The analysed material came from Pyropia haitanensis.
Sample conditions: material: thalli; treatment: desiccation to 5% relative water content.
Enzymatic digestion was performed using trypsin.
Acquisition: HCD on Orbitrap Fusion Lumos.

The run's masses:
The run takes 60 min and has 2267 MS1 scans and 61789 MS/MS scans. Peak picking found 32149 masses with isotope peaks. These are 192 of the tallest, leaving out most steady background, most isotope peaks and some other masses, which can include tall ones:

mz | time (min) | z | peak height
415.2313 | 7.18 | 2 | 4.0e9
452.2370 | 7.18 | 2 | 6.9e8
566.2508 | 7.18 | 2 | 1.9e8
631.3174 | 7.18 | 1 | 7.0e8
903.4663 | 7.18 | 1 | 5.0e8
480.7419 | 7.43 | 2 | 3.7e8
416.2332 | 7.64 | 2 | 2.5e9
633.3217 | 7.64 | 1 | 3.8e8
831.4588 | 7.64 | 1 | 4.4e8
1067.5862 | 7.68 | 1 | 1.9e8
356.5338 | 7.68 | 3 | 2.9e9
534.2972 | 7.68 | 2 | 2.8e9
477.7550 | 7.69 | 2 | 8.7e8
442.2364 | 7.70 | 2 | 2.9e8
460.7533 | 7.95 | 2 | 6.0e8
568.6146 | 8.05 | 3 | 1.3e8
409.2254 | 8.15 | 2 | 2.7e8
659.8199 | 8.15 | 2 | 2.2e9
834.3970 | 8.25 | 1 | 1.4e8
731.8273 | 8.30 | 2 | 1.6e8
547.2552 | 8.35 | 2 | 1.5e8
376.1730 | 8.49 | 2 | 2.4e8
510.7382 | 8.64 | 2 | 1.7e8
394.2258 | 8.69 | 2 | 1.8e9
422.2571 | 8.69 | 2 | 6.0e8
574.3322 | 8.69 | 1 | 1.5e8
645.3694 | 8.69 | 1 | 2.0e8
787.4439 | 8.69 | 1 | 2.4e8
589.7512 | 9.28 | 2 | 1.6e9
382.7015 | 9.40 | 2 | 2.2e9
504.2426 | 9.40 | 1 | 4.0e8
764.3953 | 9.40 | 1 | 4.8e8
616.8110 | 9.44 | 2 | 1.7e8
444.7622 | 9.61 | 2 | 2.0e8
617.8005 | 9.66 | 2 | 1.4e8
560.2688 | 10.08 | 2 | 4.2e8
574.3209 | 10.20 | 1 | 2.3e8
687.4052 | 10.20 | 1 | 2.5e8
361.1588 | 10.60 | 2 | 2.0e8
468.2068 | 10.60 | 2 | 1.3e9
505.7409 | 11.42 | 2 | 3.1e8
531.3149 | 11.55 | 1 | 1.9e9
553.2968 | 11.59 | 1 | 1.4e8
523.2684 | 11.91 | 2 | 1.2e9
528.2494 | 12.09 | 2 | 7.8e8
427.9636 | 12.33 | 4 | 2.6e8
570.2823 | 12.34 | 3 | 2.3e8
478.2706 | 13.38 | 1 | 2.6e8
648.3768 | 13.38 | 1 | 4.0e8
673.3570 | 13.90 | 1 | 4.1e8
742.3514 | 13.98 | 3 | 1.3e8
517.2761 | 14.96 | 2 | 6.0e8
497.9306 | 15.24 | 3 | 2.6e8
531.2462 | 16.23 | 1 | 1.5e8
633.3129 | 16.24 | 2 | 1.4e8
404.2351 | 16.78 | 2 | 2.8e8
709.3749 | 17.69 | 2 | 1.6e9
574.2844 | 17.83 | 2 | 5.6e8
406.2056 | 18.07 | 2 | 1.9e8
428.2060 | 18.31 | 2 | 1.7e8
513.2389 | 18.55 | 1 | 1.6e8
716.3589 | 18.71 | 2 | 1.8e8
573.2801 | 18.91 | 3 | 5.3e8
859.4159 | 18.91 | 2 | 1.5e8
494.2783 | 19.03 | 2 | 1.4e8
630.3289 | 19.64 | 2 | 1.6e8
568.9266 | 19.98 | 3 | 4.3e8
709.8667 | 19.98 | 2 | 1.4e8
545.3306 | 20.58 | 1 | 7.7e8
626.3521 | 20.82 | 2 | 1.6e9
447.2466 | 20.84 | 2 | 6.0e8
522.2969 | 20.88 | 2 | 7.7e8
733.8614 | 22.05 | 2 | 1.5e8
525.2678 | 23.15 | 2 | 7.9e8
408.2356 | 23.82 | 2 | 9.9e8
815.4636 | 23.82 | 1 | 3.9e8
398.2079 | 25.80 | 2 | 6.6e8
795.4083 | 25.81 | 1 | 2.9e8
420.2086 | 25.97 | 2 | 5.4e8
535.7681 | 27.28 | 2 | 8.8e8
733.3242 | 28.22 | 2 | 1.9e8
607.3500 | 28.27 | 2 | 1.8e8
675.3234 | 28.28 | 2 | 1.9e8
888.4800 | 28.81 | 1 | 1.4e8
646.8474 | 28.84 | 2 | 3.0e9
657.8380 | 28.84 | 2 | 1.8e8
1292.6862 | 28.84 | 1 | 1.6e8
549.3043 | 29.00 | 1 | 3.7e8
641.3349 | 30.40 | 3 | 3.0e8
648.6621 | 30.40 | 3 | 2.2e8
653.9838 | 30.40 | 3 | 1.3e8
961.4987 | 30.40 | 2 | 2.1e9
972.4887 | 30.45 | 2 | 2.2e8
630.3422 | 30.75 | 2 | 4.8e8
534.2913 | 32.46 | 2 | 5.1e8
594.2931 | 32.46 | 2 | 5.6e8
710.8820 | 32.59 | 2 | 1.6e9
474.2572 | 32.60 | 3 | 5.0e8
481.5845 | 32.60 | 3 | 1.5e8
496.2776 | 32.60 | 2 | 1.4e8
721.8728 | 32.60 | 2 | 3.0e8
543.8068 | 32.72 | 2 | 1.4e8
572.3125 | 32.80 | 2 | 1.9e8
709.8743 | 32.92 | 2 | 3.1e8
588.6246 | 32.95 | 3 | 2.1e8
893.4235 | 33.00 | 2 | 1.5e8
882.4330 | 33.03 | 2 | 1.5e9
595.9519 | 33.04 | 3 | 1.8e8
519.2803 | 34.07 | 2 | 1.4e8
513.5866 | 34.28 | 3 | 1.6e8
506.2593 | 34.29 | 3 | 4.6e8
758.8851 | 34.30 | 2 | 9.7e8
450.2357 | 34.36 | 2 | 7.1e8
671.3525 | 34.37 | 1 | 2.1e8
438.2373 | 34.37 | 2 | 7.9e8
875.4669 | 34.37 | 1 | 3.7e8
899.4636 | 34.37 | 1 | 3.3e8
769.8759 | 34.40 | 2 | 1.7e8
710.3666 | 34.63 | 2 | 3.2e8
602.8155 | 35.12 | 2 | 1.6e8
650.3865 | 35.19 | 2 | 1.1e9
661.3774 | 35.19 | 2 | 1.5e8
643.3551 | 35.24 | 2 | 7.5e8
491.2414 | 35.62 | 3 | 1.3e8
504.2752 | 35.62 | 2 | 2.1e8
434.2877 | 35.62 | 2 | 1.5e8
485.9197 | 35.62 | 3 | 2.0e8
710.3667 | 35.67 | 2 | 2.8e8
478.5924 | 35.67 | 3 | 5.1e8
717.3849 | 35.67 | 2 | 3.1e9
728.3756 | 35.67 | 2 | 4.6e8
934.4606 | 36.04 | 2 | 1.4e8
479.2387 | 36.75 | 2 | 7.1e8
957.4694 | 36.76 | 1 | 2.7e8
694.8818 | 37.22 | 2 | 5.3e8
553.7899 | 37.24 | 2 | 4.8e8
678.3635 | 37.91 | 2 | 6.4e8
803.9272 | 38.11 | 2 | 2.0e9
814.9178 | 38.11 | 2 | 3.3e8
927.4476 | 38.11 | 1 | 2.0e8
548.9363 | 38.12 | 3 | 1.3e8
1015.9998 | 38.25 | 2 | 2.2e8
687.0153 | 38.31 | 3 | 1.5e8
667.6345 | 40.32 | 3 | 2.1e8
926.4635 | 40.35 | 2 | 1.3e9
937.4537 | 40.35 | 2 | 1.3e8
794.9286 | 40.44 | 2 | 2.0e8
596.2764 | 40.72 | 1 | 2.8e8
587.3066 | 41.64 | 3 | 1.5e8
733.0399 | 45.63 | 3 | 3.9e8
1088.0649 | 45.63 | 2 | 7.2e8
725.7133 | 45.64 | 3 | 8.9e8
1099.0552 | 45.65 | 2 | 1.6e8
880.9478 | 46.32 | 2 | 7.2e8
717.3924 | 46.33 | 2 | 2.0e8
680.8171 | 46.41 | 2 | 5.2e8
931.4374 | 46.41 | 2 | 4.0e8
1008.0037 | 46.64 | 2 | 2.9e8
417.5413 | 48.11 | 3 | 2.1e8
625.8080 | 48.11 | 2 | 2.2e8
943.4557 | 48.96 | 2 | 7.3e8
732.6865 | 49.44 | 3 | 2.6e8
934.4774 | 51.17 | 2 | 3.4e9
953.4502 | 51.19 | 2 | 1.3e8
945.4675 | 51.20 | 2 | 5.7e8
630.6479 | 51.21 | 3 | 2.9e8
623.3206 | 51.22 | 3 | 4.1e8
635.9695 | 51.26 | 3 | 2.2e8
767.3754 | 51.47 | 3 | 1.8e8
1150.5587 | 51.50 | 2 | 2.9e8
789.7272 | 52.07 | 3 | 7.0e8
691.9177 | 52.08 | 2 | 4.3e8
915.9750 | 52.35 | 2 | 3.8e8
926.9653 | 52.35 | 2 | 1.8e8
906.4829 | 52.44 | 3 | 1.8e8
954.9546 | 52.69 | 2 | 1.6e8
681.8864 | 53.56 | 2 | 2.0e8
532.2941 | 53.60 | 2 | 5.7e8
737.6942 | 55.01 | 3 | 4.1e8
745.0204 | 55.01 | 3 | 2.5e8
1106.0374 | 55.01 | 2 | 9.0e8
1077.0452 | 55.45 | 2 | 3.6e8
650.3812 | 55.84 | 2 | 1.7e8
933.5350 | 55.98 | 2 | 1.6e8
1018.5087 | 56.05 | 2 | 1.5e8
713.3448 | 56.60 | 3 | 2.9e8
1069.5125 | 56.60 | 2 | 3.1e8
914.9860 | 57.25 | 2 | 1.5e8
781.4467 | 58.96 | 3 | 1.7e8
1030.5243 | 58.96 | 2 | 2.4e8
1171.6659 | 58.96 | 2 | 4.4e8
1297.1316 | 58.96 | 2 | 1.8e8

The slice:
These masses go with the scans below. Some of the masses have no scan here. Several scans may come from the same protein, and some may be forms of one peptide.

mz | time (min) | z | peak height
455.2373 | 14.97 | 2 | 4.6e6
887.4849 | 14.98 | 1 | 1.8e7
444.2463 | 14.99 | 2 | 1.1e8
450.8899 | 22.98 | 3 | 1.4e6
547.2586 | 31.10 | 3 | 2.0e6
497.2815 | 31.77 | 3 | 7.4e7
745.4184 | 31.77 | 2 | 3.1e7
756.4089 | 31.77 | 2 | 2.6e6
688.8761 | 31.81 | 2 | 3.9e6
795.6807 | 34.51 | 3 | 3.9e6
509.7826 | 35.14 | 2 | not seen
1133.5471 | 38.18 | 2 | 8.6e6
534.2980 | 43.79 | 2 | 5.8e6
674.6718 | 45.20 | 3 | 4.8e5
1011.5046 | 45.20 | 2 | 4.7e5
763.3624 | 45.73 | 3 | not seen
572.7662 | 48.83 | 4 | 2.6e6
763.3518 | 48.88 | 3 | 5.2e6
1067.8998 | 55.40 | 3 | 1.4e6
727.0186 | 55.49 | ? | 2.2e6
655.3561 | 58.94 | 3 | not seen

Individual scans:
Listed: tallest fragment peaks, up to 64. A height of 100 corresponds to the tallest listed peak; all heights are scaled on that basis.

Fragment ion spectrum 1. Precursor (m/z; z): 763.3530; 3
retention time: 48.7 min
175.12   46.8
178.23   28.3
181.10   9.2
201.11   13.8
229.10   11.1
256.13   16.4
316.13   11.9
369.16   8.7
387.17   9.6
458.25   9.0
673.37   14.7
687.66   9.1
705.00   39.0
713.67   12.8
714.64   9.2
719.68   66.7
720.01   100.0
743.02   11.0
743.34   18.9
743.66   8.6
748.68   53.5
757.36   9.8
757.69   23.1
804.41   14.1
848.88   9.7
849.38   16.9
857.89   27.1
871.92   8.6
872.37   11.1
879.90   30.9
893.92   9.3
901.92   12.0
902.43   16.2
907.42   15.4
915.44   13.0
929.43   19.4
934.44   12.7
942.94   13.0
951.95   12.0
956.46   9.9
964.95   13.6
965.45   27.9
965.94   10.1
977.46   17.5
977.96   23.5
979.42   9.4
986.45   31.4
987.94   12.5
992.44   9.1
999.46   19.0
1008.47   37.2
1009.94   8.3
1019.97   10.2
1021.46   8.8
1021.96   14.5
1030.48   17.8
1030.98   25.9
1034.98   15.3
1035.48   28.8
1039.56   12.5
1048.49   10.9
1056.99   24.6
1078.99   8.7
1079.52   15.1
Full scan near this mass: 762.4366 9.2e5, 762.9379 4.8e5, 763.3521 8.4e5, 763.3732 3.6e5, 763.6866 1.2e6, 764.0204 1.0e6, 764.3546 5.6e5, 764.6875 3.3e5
Peptide candidates:
  MPSAVGYQPTLATEMGALQER, carrying a calcium ion in place of two protons (+37.947 Da) at an undetermined site (confidence 40%)
From: ATP synthase subunit beta, chloroplastic (atpB, Q1XDM8, Pyropia yezoensis), if the peptide is right
Ions assigned: y1 +R 175.12 | y6 673.37 | y7 +M 804.41 | y16^2 901.92 | y19^2 +SAV 1030.48 | y20^2 +P 1078.99 | y20^3 719.68 | b2 +MP 229.10 | b3 +S 316.13 | b4 +A 387.17 | y17-17^2 942.94 | y18-18^2 977.96 | y19-18^2 1021.46 | y19-17^2 1021.96 | b4-18 369.16 | a2 201.11 | parent-18^3 757.36 | parent-17^3 757.69 | y20^3 M+1 720.01 | y16^2 M+1 902.43 | y19^2 M+1 1030.98

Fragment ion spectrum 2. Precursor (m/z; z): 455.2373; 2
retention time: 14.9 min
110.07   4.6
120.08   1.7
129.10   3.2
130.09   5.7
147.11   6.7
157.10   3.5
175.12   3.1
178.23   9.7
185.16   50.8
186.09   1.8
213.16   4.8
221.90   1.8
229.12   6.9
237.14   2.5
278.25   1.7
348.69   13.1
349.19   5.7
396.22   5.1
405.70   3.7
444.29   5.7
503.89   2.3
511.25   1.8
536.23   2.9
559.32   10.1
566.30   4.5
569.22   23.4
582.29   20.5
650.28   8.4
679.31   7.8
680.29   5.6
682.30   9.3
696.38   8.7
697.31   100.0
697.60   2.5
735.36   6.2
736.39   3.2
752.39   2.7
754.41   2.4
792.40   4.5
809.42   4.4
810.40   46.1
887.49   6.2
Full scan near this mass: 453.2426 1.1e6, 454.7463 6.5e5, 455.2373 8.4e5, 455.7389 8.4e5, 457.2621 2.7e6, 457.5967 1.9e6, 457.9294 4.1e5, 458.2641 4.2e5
Peptide candidates:
  VIDADNLK with a sodium ion in place of a proton (+21.982 Da) (unlocalised) (confidence 90%)
From: ATP synthase subunit beta, chloroplastic (atpB, Q1XDM8, Pyropia yezoensis)
Ions assigned: y1 +K 147.11 | y4 +D[Cation:Na]NL 511.25 | y5 +A 582.29 | y6 +D 697.31 | y7 +I 810.40 | y7^2 405.70 | b2 +VI 213.16 | b5 +DAD[Cation:Na] 536.23 | b6 +N 650.28 | y1-18 129.10 | y1-17 130.09 | y6-18 679.31 | y6-17 680.29 | y7-18 792.40 | a2 185.16 | int. ID 229.12

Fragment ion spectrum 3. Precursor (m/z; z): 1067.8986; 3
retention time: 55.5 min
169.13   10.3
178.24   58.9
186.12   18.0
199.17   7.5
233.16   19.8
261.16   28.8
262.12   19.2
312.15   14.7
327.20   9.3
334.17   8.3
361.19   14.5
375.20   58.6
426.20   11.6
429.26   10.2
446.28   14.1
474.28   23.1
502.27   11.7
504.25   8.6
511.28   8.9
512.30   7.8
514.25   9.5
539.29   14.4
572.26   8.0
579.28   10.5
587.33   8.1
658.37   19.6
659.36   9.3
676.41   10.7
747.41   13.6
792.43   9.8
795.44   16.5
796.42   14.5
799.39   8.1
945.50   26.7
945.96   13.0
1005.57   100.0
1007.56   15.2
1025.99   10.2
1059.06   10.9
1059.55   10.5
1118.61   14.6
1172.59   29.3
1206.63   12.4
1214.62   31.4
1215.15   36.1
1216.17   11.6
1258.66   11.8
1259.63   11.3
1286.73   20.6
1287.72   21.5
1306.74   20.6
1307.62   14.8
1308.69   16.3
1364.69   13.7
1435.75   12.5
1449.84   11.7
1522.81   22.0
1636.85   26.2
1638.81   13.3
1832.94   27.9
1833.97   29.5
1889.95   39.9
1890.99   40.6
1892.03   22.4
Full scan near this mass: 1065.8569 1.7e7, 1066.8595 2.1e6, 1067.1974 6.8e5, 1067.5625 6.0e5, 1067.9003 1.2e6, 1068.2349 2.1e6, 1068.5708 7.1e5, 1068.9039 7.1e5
Peptide candidates:
  IFNVLGEPVDNLGPVDSESTLPIHRPAPAF (confidence 90%)
From: ATP synthase subunit beta, chloroplastic (atpB, Q1XDM8, Pyropia yezoensis)
Ions assigned: y3 +PAF 334.17 | y5 +PA 502.27 | y6 +R 658.37 | y7 +H 795.44 | y9 +PI 1005.57 | y12 +STL 1306.74 | y13 +E 1435.75 | y14 +S 1522.81 | y17 +PVD 1833.97 | y18 +G 1890.99 | y20^2 +NL 1059.55 | y23^2 +PVD 1215.15 | y26^2 +LGE 1364.69 | b2 +IF 261.16 | b3 +N 375.20 | b4 +V 474.28 | y23-17^2 1206.63 | a2 233.16 | a4 446.28 | int. NVL 327.20 | int. FNV 361.19 | int. PVDN 426.20 | int. PVDNL 539.29

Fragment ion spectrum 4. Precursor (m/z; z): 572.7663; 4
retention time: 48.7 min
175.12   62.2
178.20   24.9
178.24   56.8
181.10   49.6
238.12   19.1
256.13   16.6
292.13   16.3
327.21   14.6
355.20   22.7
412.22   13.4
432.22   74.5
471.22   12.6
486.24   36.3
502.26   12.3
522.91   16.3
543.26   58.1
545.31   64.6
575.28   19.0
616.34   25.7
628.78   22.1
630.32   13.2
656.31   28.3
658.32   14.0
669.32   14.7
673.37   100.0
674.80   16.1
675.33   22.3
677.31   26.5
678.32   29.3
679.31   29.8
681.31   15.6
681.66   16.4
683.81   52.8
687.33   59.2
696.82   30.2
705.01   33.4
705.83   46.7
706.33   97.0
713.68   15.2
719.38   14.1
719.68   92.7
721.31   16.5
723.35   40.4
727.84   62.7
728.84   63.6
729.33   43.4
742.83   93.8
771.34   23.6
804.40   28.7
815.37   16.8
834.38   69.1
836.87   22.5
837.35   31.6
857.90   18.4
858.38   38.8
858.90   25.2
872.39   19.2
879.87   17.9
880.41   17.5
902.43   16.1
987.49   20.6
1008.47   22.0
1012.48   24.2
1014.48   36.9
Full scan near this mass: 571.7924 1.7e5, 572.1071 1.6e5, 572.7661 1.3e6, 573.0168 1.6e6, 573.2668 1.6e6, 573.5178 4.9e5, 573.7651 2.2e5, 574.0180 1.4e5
Peptide candidates:
  MPSAVGYQPTLATEMGALQER and a calcium ion in place of two protons (+37.947 Da), position not fixed by the fragments (confidence 90%)
From: ATP synthase subunit beta, chloroplastic (atpB, Q1XDM8, Pyropia yezoensis)
Ions assigned: y1 +R 175.12 | y3 +QE 432.22 | y4 +L 545.31 | y5 +A 616.34 | y6 +G 673.37 | y7 +M 804.40 | y11^2 628.78 | y12^2 +T 679.31 | y13^2 +P 727.84 | b5 486.24 | b6 +G 543.26 | b7 +Y 706.33 | b8 +Q 834.38 | b10-18 1014.48 | int. PSA-18 238.12 | int. PSA 256.13 | int. PSAV 355.20 | int. PSAVG 412.22

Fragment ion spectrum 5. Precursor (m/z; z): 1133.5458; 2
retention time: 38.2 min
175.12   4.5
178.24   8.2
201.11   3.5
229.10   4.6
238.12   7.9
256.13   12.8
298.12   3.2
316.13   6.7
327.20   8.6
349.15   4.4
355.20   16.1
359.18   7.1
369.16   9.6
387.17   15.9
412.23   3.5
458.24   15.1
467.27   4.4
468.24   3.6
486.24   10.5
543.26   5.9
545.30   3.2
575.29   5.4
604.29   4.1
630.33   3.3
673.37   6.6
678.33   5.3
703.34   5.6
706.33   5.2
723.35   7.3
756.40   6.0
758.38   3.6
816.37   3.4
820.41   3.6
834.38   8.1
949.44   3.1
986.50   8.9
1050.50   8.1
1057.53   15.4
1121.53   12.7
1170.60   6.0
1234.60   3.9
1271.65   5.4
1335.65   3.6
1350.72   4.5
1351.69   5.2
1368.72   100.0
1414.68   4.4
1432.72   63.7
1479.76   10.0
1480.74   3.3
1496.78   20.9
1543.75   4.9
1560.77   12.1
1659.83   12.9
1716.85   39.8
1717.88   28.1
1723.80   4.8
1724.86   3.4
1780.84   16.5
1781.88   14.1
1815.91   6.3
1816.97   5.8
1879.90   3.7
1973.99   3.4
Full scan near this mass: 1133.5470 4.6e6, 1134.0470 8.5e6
Compared with scan 4, this peptide measures about 21.96 Da lighter. Shared peaks include scan 4's b5, b6, b7, b8, y1, y4 and y6.
Peptide candidates:
  MPSAVGYQPTLATEM[Oxidation]GALQER (confidence 99%)
From: ATP synthase subunit beta, chloroplastic (atpB, Q1XDM8, Pyropia yezoensis)
Ions assigned: y1 +R 175.12 | y4 +LQE 545.30 | y6 +GA 673.37 | y7 +M[Oxidation] 820.41 | y8 +E 949.44 | y9 +T 1050.50 | y10 +A 1121.53 | y11 +L 1234.60 | y12 +T 1335.65 | y13 +P 1432.72 | y14 +Q 1560.77 | y15 +Y 1723.80 | y16 +G 1780.84 | y17 +V 1879.90 | b2 +MP 229.10 | b3 +S 316.13 | b4 +A 387.17 | b5 +V 486.24 | b6 +G 543.26 | b7 +Y 706.33 | b8 +Q 834.38 | y7-64 756.40 | y9-64 986.50 | y10-64 1057.53 | y13-64 1368.72 | y13-18 1414.68 | y14-64 1496.78 | y14-17 1543.75 | y15-64 1659.83 | y19-64 1973.99 | b3-18 298.12 | b4-18 369.16 | b8-18 816.37 | a2 201.11 | a4 359.18 | a5 458.24 | a7 678.33 | int. PSA-18 238.12 | int. PSA 256.13 | int. GYQ 349.15 | int. PSAV 355.20

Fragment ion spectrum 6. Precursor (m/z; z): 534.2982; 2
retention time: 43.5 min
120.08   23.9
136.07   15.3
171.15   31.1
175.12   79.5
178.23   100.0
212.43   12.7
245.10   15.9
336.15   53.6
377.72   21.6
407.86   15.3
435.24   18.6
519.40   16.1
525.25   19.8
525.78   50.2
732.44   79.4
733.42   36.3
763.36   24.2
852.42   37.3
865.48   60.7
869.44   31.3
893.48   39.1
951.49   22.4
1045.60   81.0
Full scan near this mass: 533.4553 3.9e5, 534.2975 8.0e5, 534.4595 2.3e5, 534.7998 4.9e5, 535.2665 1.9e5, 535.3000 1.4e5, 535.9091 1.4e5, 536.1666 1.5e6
Peptide candidates:
  VVDLLAPYR with a sodium ion in place of a proton (+21.982 Da); the site is not settled (confidence 90%)
From: ATP synthase subunit beta, chloroplastic (atpB, Q1XDM8, Pyropia yezoensis)
Ions assigned: y1 +R 175.12 | y3 +PY 435.24 | y6 +LLA 732.44 | y7 +D[Cation:Na] 869.44 | b3 +VVD[Cation:Na] 336.15 | b8 893.48 | y7-17 852.42 | y8-17 951.49 | a2 171.15 | a8 865.48 | parent-17^2 525.78 | Y immonium 136.07

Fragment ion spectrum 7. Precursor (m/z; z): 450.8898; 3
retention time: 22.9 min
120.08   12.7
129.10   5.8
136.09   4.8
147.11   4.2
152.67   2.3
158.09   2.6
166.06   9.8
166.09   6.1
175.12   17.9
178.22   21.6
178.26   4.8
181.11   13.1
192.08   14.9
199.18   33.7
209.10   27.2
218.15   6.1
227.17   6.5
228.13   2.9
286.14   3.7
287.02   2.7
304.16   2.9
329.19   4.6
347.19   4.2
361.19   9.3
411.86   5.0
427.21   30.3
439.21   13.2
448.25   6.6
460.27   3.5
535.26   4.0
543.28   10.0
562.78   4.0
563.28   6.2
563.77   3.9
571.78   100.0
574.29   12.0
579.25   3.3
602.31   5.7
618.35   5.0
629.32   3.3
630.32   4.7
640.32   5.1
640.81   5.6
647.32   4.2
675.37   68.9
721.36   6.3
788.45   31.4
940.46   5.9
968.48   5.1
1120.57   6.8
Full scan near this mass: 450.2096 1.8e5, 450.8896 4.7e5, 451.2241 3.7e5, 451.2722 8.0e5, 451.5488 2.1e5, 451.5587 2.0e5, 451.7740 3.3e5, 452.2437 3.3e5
Peptide candidates: no peptide assigned

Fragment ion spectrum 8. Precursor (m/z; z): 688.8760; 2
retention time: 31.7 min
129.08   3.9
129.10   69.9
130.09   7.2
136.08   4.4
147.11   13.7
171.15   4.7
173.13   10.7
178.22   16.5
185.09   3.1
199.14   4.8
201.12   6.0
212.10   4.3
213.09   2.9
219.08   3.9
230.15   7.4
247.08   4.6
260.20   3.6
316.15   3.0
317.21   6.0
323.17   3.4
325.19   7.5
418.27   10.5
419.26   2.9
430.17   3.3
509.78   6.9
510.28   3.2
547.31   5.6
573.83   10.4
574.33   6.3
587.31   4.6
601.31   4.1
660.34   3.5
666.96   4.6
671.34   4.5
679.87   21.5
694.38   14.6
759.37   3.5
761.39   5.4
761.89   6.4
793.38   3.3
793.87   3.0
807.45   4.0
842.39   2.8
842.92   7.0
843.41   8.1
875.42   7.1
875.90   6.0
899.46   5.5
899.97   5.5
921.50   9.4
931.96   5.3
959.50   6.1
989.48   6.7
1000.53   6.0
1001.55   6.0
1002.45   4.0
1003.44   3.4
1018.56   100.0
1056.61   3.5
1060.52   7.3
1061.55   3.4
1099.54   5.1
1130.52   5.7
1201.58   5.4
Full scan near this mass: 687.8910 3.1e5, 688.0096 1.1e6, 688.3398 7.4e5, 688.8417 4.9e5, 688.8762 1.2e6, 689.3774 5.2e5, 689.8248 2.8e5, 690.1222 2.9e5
Peptide candidates:
  ETKPNIFETGIK (confidence 99%)
From: ATP synthase subunit beta, chloroplastic (atpB, Q1XDM8, Pyropia yezoensis)
Ions assigned: y1 +K 147.11 | y2 +I 260.20 | y3 +G 317.21 | y4 +T 418.27 | y5 +E 547.31 | y6 +F 694.38 | y7 +I 807.45 | y8 +N 921.50 | y9 +P 1018.56 | y9^2 509.78 | y10^2 +K 573.83 | b8 959.50 | b9 +T 1060.52 | y1-18 129.10 | y1-17 130.09 | y9-18 1000.53 | b2-18 213.09 | b10-18 1099.54 | parent-18^2 679.87 | int. TK 230.15 | int. PNI 325.19

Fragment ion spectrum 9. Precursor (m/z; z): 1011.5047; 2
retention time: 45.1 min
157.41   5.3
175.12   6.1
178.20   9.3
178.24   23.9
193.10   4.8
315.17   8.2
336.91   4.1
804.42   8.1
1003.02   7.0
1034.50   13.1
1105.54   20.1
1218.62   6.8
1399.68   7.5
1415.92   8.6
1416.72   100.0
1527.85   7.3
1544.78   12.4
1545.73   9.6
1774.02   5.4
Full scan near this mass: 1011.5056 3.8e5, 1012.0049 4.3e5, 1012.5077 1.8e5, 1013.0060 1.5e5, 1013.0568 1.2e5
Peptide candidates:
  SAVGYQPTLATEMGALQER (confidence 90%)
From: ATP synthase subunit beta, chloroplastic (atpB, Q1XDM8, Pyropia yezoensis)
Ions assigned: y1 +R 175.12 | y9 1034.50 | y10 +A 1105.54 | y13 +PTL 1416.72 | y14 +Q 1544.78 | b4 315.17 | b12 1218.62

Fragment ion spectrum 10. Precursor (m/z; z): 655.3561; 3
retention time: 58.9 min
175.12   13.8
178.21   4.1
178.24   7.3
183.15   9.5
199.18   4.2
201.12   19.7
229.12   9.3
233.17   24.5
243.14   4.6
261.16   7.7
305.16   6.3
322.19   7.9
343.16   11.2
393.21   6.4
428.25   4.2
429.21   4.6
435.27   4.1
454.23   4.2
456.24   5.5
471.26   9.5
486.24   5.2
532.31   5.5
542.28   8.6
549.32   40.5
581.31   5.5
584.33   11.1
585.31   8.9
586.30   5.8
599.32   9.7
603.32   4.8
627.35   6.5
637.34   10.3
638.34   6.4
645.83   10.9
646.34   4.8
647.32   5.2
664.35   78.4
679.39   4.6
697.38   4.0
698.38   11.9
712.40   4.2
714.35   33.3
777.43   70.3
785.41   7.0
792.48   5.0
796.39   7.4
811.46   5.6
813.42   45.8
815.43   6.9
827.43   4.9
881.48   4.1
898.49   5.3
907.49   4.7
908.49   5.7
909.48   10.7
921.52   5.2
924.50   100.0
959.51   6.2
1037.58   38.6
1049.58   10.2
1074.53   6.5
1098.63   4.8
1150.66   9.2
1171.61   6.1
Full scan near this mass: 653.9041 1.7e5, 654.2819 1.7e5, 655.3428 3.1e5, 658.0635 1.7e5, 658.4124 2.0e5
Peptide candidates: no reliable match

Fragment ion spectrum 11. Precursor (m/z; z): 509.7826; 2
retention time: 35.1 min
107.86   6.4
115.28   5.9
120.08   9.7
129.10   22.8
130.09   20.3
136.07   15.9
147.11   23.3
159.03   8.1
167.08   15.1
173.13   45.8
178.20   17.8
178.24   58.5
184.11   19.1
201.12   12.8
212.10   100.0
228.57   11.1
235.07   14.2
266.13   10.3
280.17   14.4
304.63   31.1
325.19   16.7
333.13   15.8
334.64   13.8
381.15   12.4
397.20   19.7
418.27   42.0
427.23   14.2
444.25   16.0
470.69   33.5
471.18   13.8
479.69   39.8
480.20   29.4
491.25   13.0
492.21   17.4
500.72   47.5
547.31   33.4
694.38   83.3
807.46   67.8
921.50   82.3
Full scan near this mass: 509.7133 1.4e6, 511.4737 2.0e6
Relative to scan 8, the neutral mass is about 358.19 Da lighter. Shared peaks include scan 8's y1, y4, y5, y6, y7 and y8.
Peptide candidates:
  PNIFETGIK (confidence 99%)
From: ATP synthase subunit beta, chloroplastic (atpB, Q1XDM8, Pyropia yezoensis)
Ions assigned: y1 +K 147.11 | y4 +TGI 418.27 | y5 +E 547.31 | y6 +F 694.38 | y7 +I 807.46 | y8 +N 921.50 | b2 +PN 212.10 | b3 +I 325.19 | y1-18 129.10 | y1-17 130.09 | y4-17^2 201.12 | a2 184.11 | int. IFET 491.25 | F immonium 120.08

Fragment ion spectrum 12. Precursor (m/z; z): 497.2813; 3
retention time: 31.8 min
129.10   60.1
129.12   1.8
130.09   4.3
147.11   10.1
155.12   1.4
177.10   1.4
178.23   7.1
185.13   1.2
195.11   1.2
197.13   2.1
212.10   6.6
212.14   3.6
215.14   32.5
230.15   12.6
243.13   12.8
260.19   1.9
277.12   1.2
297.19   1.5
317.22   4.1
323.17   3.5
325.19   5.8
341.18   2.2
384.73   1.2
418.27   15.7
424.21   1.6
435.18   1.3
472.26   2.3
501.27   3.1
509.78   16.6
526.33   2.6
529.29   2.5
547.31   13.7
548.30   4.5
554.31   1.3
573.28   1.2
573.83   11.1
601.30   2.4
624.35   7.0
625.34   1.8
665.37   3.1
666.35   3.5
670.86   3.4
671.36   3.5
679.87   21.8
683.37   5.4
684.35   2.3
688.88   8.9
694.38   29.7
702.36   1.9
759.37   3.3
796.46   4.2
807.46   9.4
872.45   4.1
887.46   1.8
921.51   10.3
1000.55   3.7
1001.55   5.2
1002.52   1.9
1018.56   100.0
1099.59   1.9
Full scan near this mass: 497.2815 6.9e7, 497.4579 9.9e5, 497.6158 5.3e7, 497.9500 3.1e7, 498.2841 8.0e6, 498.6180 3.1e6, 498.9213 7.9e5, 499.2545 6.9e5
Against scan 8, this peptide measures about 113.08 Da heavier. Recurring here: that scan's y4, y5, y6, y7, y8, y9, y9^2 and y10^2.
Peptide candidates:
  LETKPNIFETGIK (confidence 99%)
From: ATP synthase subunit beta, chloroplastic (atpB, Q1XDM8, Pyropia yezoensis)
Ions assigned: y1 +K 147.11 | y2 +I 260.19 | y3 +G 317.22 | y4 +T 418.27 | y5 +E 547.31 | y6 +F 694.38 | y7 +I 807.46 | y8 +N 921.51 | y9 +P 1018.56 | y9^2 509.78 | y10^2 +K 573.83 | y11^2 +T 624.35 | y12^2 +E 688.88 | b2 +LE 243.13 | b6 683.37 | b7 +I 796.46 | y1-18 129.10 | y1-17 130.09 | y9-18 1000.55 | y9-17^2 501.27 | y12-18^2 679.87 | b6-18 665.37 | b6-17 666.35 | a2 215.14 | int. PN 212.10 | int. TK-18 212.14 | int. TK 230.15 | int. FE 277.12 | int. PNI 325.19 | int. PNIF 472.26 | int. PNIFE 601.30

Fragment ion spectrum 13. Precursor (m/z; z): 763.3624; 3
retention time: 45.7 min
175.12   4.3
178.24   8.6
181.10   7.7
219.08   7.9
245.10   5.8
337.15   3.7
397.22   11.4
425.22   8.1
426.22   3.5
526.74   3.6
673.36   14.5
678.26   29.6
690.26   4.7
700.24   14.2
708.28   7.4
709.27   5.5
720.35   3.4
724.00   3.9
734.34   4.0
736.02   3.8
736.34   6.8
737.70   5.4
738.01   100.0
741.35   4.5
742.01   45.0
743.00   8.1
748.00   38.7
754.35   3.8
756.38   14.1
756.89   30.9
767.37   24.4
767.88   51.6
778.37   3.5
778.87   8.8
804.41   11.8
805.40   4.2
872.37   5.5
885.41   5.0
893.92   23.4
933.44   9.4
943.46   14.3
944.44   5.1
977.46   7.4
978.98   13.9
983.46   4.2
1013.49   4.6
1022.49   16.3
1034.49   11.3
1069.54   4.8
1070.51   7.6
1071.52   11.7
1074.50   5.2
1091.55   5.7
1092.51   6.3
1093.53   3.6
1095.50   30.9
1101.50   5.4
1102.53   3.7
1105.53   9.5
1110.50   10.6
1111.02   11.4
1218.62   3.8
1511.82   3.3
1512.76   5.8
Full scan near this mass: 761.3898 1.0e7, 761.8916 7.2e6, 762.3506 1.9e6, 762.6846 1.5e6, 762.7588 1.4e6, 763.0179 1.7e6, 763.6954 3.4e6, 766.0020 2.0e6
Peptide candidates: none found

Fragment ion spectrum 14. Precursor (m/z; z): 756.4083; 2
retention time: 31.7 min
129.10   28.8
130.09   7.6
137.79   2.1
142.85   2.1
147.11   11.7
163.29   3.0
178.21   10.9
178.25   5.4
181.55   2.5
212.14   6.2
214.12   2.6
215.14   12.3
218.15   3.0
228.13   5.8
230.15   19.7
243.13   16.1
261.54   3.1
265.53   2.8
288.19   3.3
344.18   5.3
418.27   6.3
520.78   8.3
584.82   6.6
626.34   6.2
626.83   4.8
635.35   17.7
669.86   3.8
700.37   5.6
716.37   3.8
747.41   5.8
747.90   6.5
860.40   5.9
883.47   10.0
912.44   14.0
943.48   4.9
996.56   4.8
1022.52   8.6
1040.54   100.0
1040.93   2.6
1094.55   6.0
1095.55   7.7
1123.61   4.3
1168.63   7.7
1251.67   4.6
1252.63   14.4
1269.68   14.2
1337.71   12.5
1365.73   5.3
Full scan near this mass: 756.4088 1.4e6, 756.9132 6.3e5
Against scan 12, this peptide measures about 21.98 Da heavier. The peaks in common include that scan's b2, y1 and y4. Shifted by that mass, divided by the ion's charge: scan 12's y6 to 716.37, y8 to 943.48, y9 to 1040.54, y9^2 to 520.78, y10^2 to 584.82.
Peptide candidates:
  LETKPNIFETGIK with a sodium ion in place of a proton (+21.982 Da) (unlocalised) (confidence 90%)
From: ATP synthase subunit beta, chloroplastic (atpB, Q1XDM8, Pyropia yezoensis)
Ions assigned: y1 +K 147.11 | y4 +TGI 418.27 | y6 +FE[Cation:Na] 716.37 | y8 +NI 943.48 | y9 +P 1040.54 | y9^2 520.78 | y10 +K 1168.63 | y10^2 584.82 | y11 +T 1269.68 | y11^2 635.35 | b2 +LE 243.13 | b3 +T 344.18 | b9 1094.55 | b11 +TG 1252.63 | y1-18 129.10 | y1-17 130.09 | y9-18 1022.52 | y11-18 1251.67 | y11-18^2 626.34 | y11-17^2 626.83 | a2 215.14 | parent-18^2 747.41 | parent-17^2 747.90 | int. TK-18 212.14 | int. NI 228.13 | int. TK 230.15 | b9 M+1 1095.55

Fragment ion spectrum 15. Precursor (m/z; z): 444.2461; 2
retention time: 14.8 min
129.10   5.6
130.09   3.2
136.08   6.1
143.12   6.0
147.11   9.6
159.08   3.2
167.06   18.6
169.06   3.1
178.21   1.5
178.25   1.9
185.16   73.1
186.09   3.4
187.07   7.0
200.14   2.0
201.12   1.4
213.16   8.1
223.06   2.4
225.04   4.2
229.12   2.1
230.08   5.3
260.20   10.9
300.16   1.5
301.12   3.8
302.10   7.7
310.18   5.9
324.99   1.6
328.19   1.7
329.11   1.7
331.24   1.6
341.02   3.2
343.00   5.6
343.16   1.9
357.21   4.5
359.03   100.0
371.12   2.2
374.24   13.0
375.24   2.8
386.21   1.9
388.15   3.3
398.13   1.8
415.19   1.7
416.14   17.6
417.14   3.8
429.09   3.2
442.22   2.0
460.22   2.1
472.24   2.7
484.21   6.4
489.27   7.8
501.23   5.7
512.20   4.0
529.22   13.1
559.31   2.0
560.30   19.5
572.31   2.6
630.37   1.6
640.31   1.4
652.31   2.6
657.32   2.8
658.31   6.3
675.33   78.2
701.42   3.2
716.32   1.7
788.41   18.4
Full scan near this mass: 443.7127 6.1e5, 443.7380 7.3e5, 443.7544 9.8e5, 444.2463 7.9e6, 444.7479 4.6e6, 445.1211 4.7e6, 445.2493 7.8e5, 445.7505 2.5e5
Against scan 2, the neutral mass is about 21.98 Da lighter. Recurring here: that scan's b2 and y1. Moved by the same mass: scan 2's y4 to 489.27, y5 to 560.30, y6 to 675.33, y7 to 788.41.
Peptide candidates:
  VIDADNLK (confidence 99%)
From: ATP synthase subunit beta, chloroplastic (atpB, Q1XDM8, Pyropia yezoensis)
Ions assigned: y1 +K 147.11 | y2 +L 260.20 | y3 +N 374.24 | y4 +D 489.27 | y5 +A 560.30 | y6 +D 675.33 | y7 +I 788.41 | b2 +VI 213.16 | b3 +D 328.19 | y1-18 129.10 | y1-17 130.09 | y3-17 357.21 | y4-17 472.24 | y6-18 657.32 | y6-17 658.31 | b3-18 310.18 | a2 185.16 | int. DA-28 159.08 | int. DA 187.07 | int. ID-28 201.12 | int. ID 229.12 | int. DN 230.08 | int. IDA 300.16 | int. ADN 301.12 | int. DAD 302.10 | int. DNL 343.16 | int. DADN 416.14

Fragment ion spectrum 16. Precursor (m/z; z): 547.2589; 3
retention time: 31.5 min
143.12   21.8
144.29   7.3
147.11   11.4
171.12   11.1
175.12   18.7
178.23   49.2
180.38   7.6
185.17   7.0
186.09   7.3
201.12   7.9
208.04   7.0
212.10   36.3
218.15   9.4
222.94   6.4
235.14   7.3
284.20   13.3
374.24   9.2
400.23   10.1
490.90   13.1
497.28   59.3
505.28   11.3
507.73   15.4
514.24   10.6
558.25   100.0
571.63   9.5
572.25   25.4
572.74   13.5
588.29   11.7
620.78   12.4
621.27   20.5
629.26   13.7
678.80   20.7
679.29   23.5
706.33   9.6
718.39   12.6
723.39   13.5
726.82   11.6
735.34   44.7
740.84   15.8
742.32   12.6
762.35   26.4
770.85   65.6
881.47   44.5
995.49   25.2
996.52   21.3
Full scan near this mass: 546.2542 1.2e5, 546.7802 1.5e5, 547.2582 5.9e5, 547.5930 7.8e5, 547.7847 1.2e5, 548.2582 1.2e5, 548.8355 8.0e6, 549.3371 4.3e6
Peptide candidates:
  VALVYGQMNEPPGAR, carrying a calcium ion in place of two protons (+37.947 Da) at an undetermined site (confidence 90%)
From: ATP synthase subunit beta, chloroplastic (atpB, Q1XDM8, Pyropia yezoensis)
Ions assigned: y1 +R 175.12 | y4 +PGA 400.23 | y5 +P 497.28 | y11^2 629.26 | y12^2 +V 678.80 | y13^2 +L 735.34 | y14^2 +A 770.85 | y14^3 514.24 | b2 +VA 171.12 | b3 +L 284.20 | y13-17^2 726.82 | a2 143.12 | y12^2 M+1 679.29

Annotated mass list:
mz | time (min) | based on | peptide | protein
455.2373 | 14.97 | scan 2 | VIDADNLK with a sodium ion in place of a proton (+21.982 Da) (unlocalised) | atpB
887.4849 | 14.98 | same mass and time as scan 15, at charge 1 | VIDADNLK | atpB
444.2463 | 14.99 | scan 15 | VIDADNLK | atpB
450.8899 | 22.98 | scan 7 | unknown | -
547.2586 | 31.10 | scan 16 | VALVYGQMNEPPGAR + a calcium ion in place of two protons (+37.947 Da) (site open) | atpB
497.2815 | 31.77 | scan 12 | LETKPNIFETGIK | atpB
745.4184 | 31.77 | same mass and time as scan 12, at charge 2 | LETKPNIFETGIK | atpB
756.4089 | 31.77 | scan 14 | LETKPNIFETGIK with a sodium ion in place of a proton (+21.982 Da); the site is not settled | atpB
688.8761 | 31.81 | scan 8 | ETKPNIFETGIK | atpB
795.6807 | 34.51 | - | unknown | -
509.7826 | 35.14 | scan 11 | PNIFETGIK | atpB
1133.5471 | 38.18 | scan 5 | MPSAVGYQPTLATEM[Oxidation]GALQER | atpB
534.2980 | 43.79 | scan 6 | VVDLLAPYR and a sodium ion in place of a proton (+21.982 Da), position not fixed by the fragments | atpB
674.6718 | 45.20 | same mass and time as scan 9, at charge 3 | SAVGYQPTLATEMGALQER | atpB
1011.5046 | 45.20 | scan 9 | SAVGYQPTLATEMGALQER | atpB
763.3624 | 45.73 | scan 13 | unknown | -
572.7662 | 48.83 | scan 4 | MPSAVGYQPTLATEMGALQER + a calcium ion in place of two protons (+37.947 Da) (site open) | atpB
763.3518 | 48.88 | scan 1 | MPSAVGYQPTLATEMGALQER and a calcium ion in place of two protons (+37.947 Da), position not fixed by the fragments (only a guess) | atpB, if the peptide is right
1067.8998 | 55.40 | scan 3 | IFNVLGEPVDNLGPVDSESTLPIHRPAPAF | atpB
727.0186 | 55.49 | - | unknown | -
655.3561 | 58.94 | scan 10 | unknown | -

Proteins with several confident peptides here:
- Scans 2, 3, 4, 5, 6, 8, 9, 11, 12, 14, 15 and 16: 9 peptides of ATP synthase subunit beta, chloroplastic (atpB, Q1XDM8, Pyropia yezoensis). These scans cover residues 93-122, 125-146, 204-211, 215-229 and 275-295 of its 475 residues. Scan 1 may belong here too.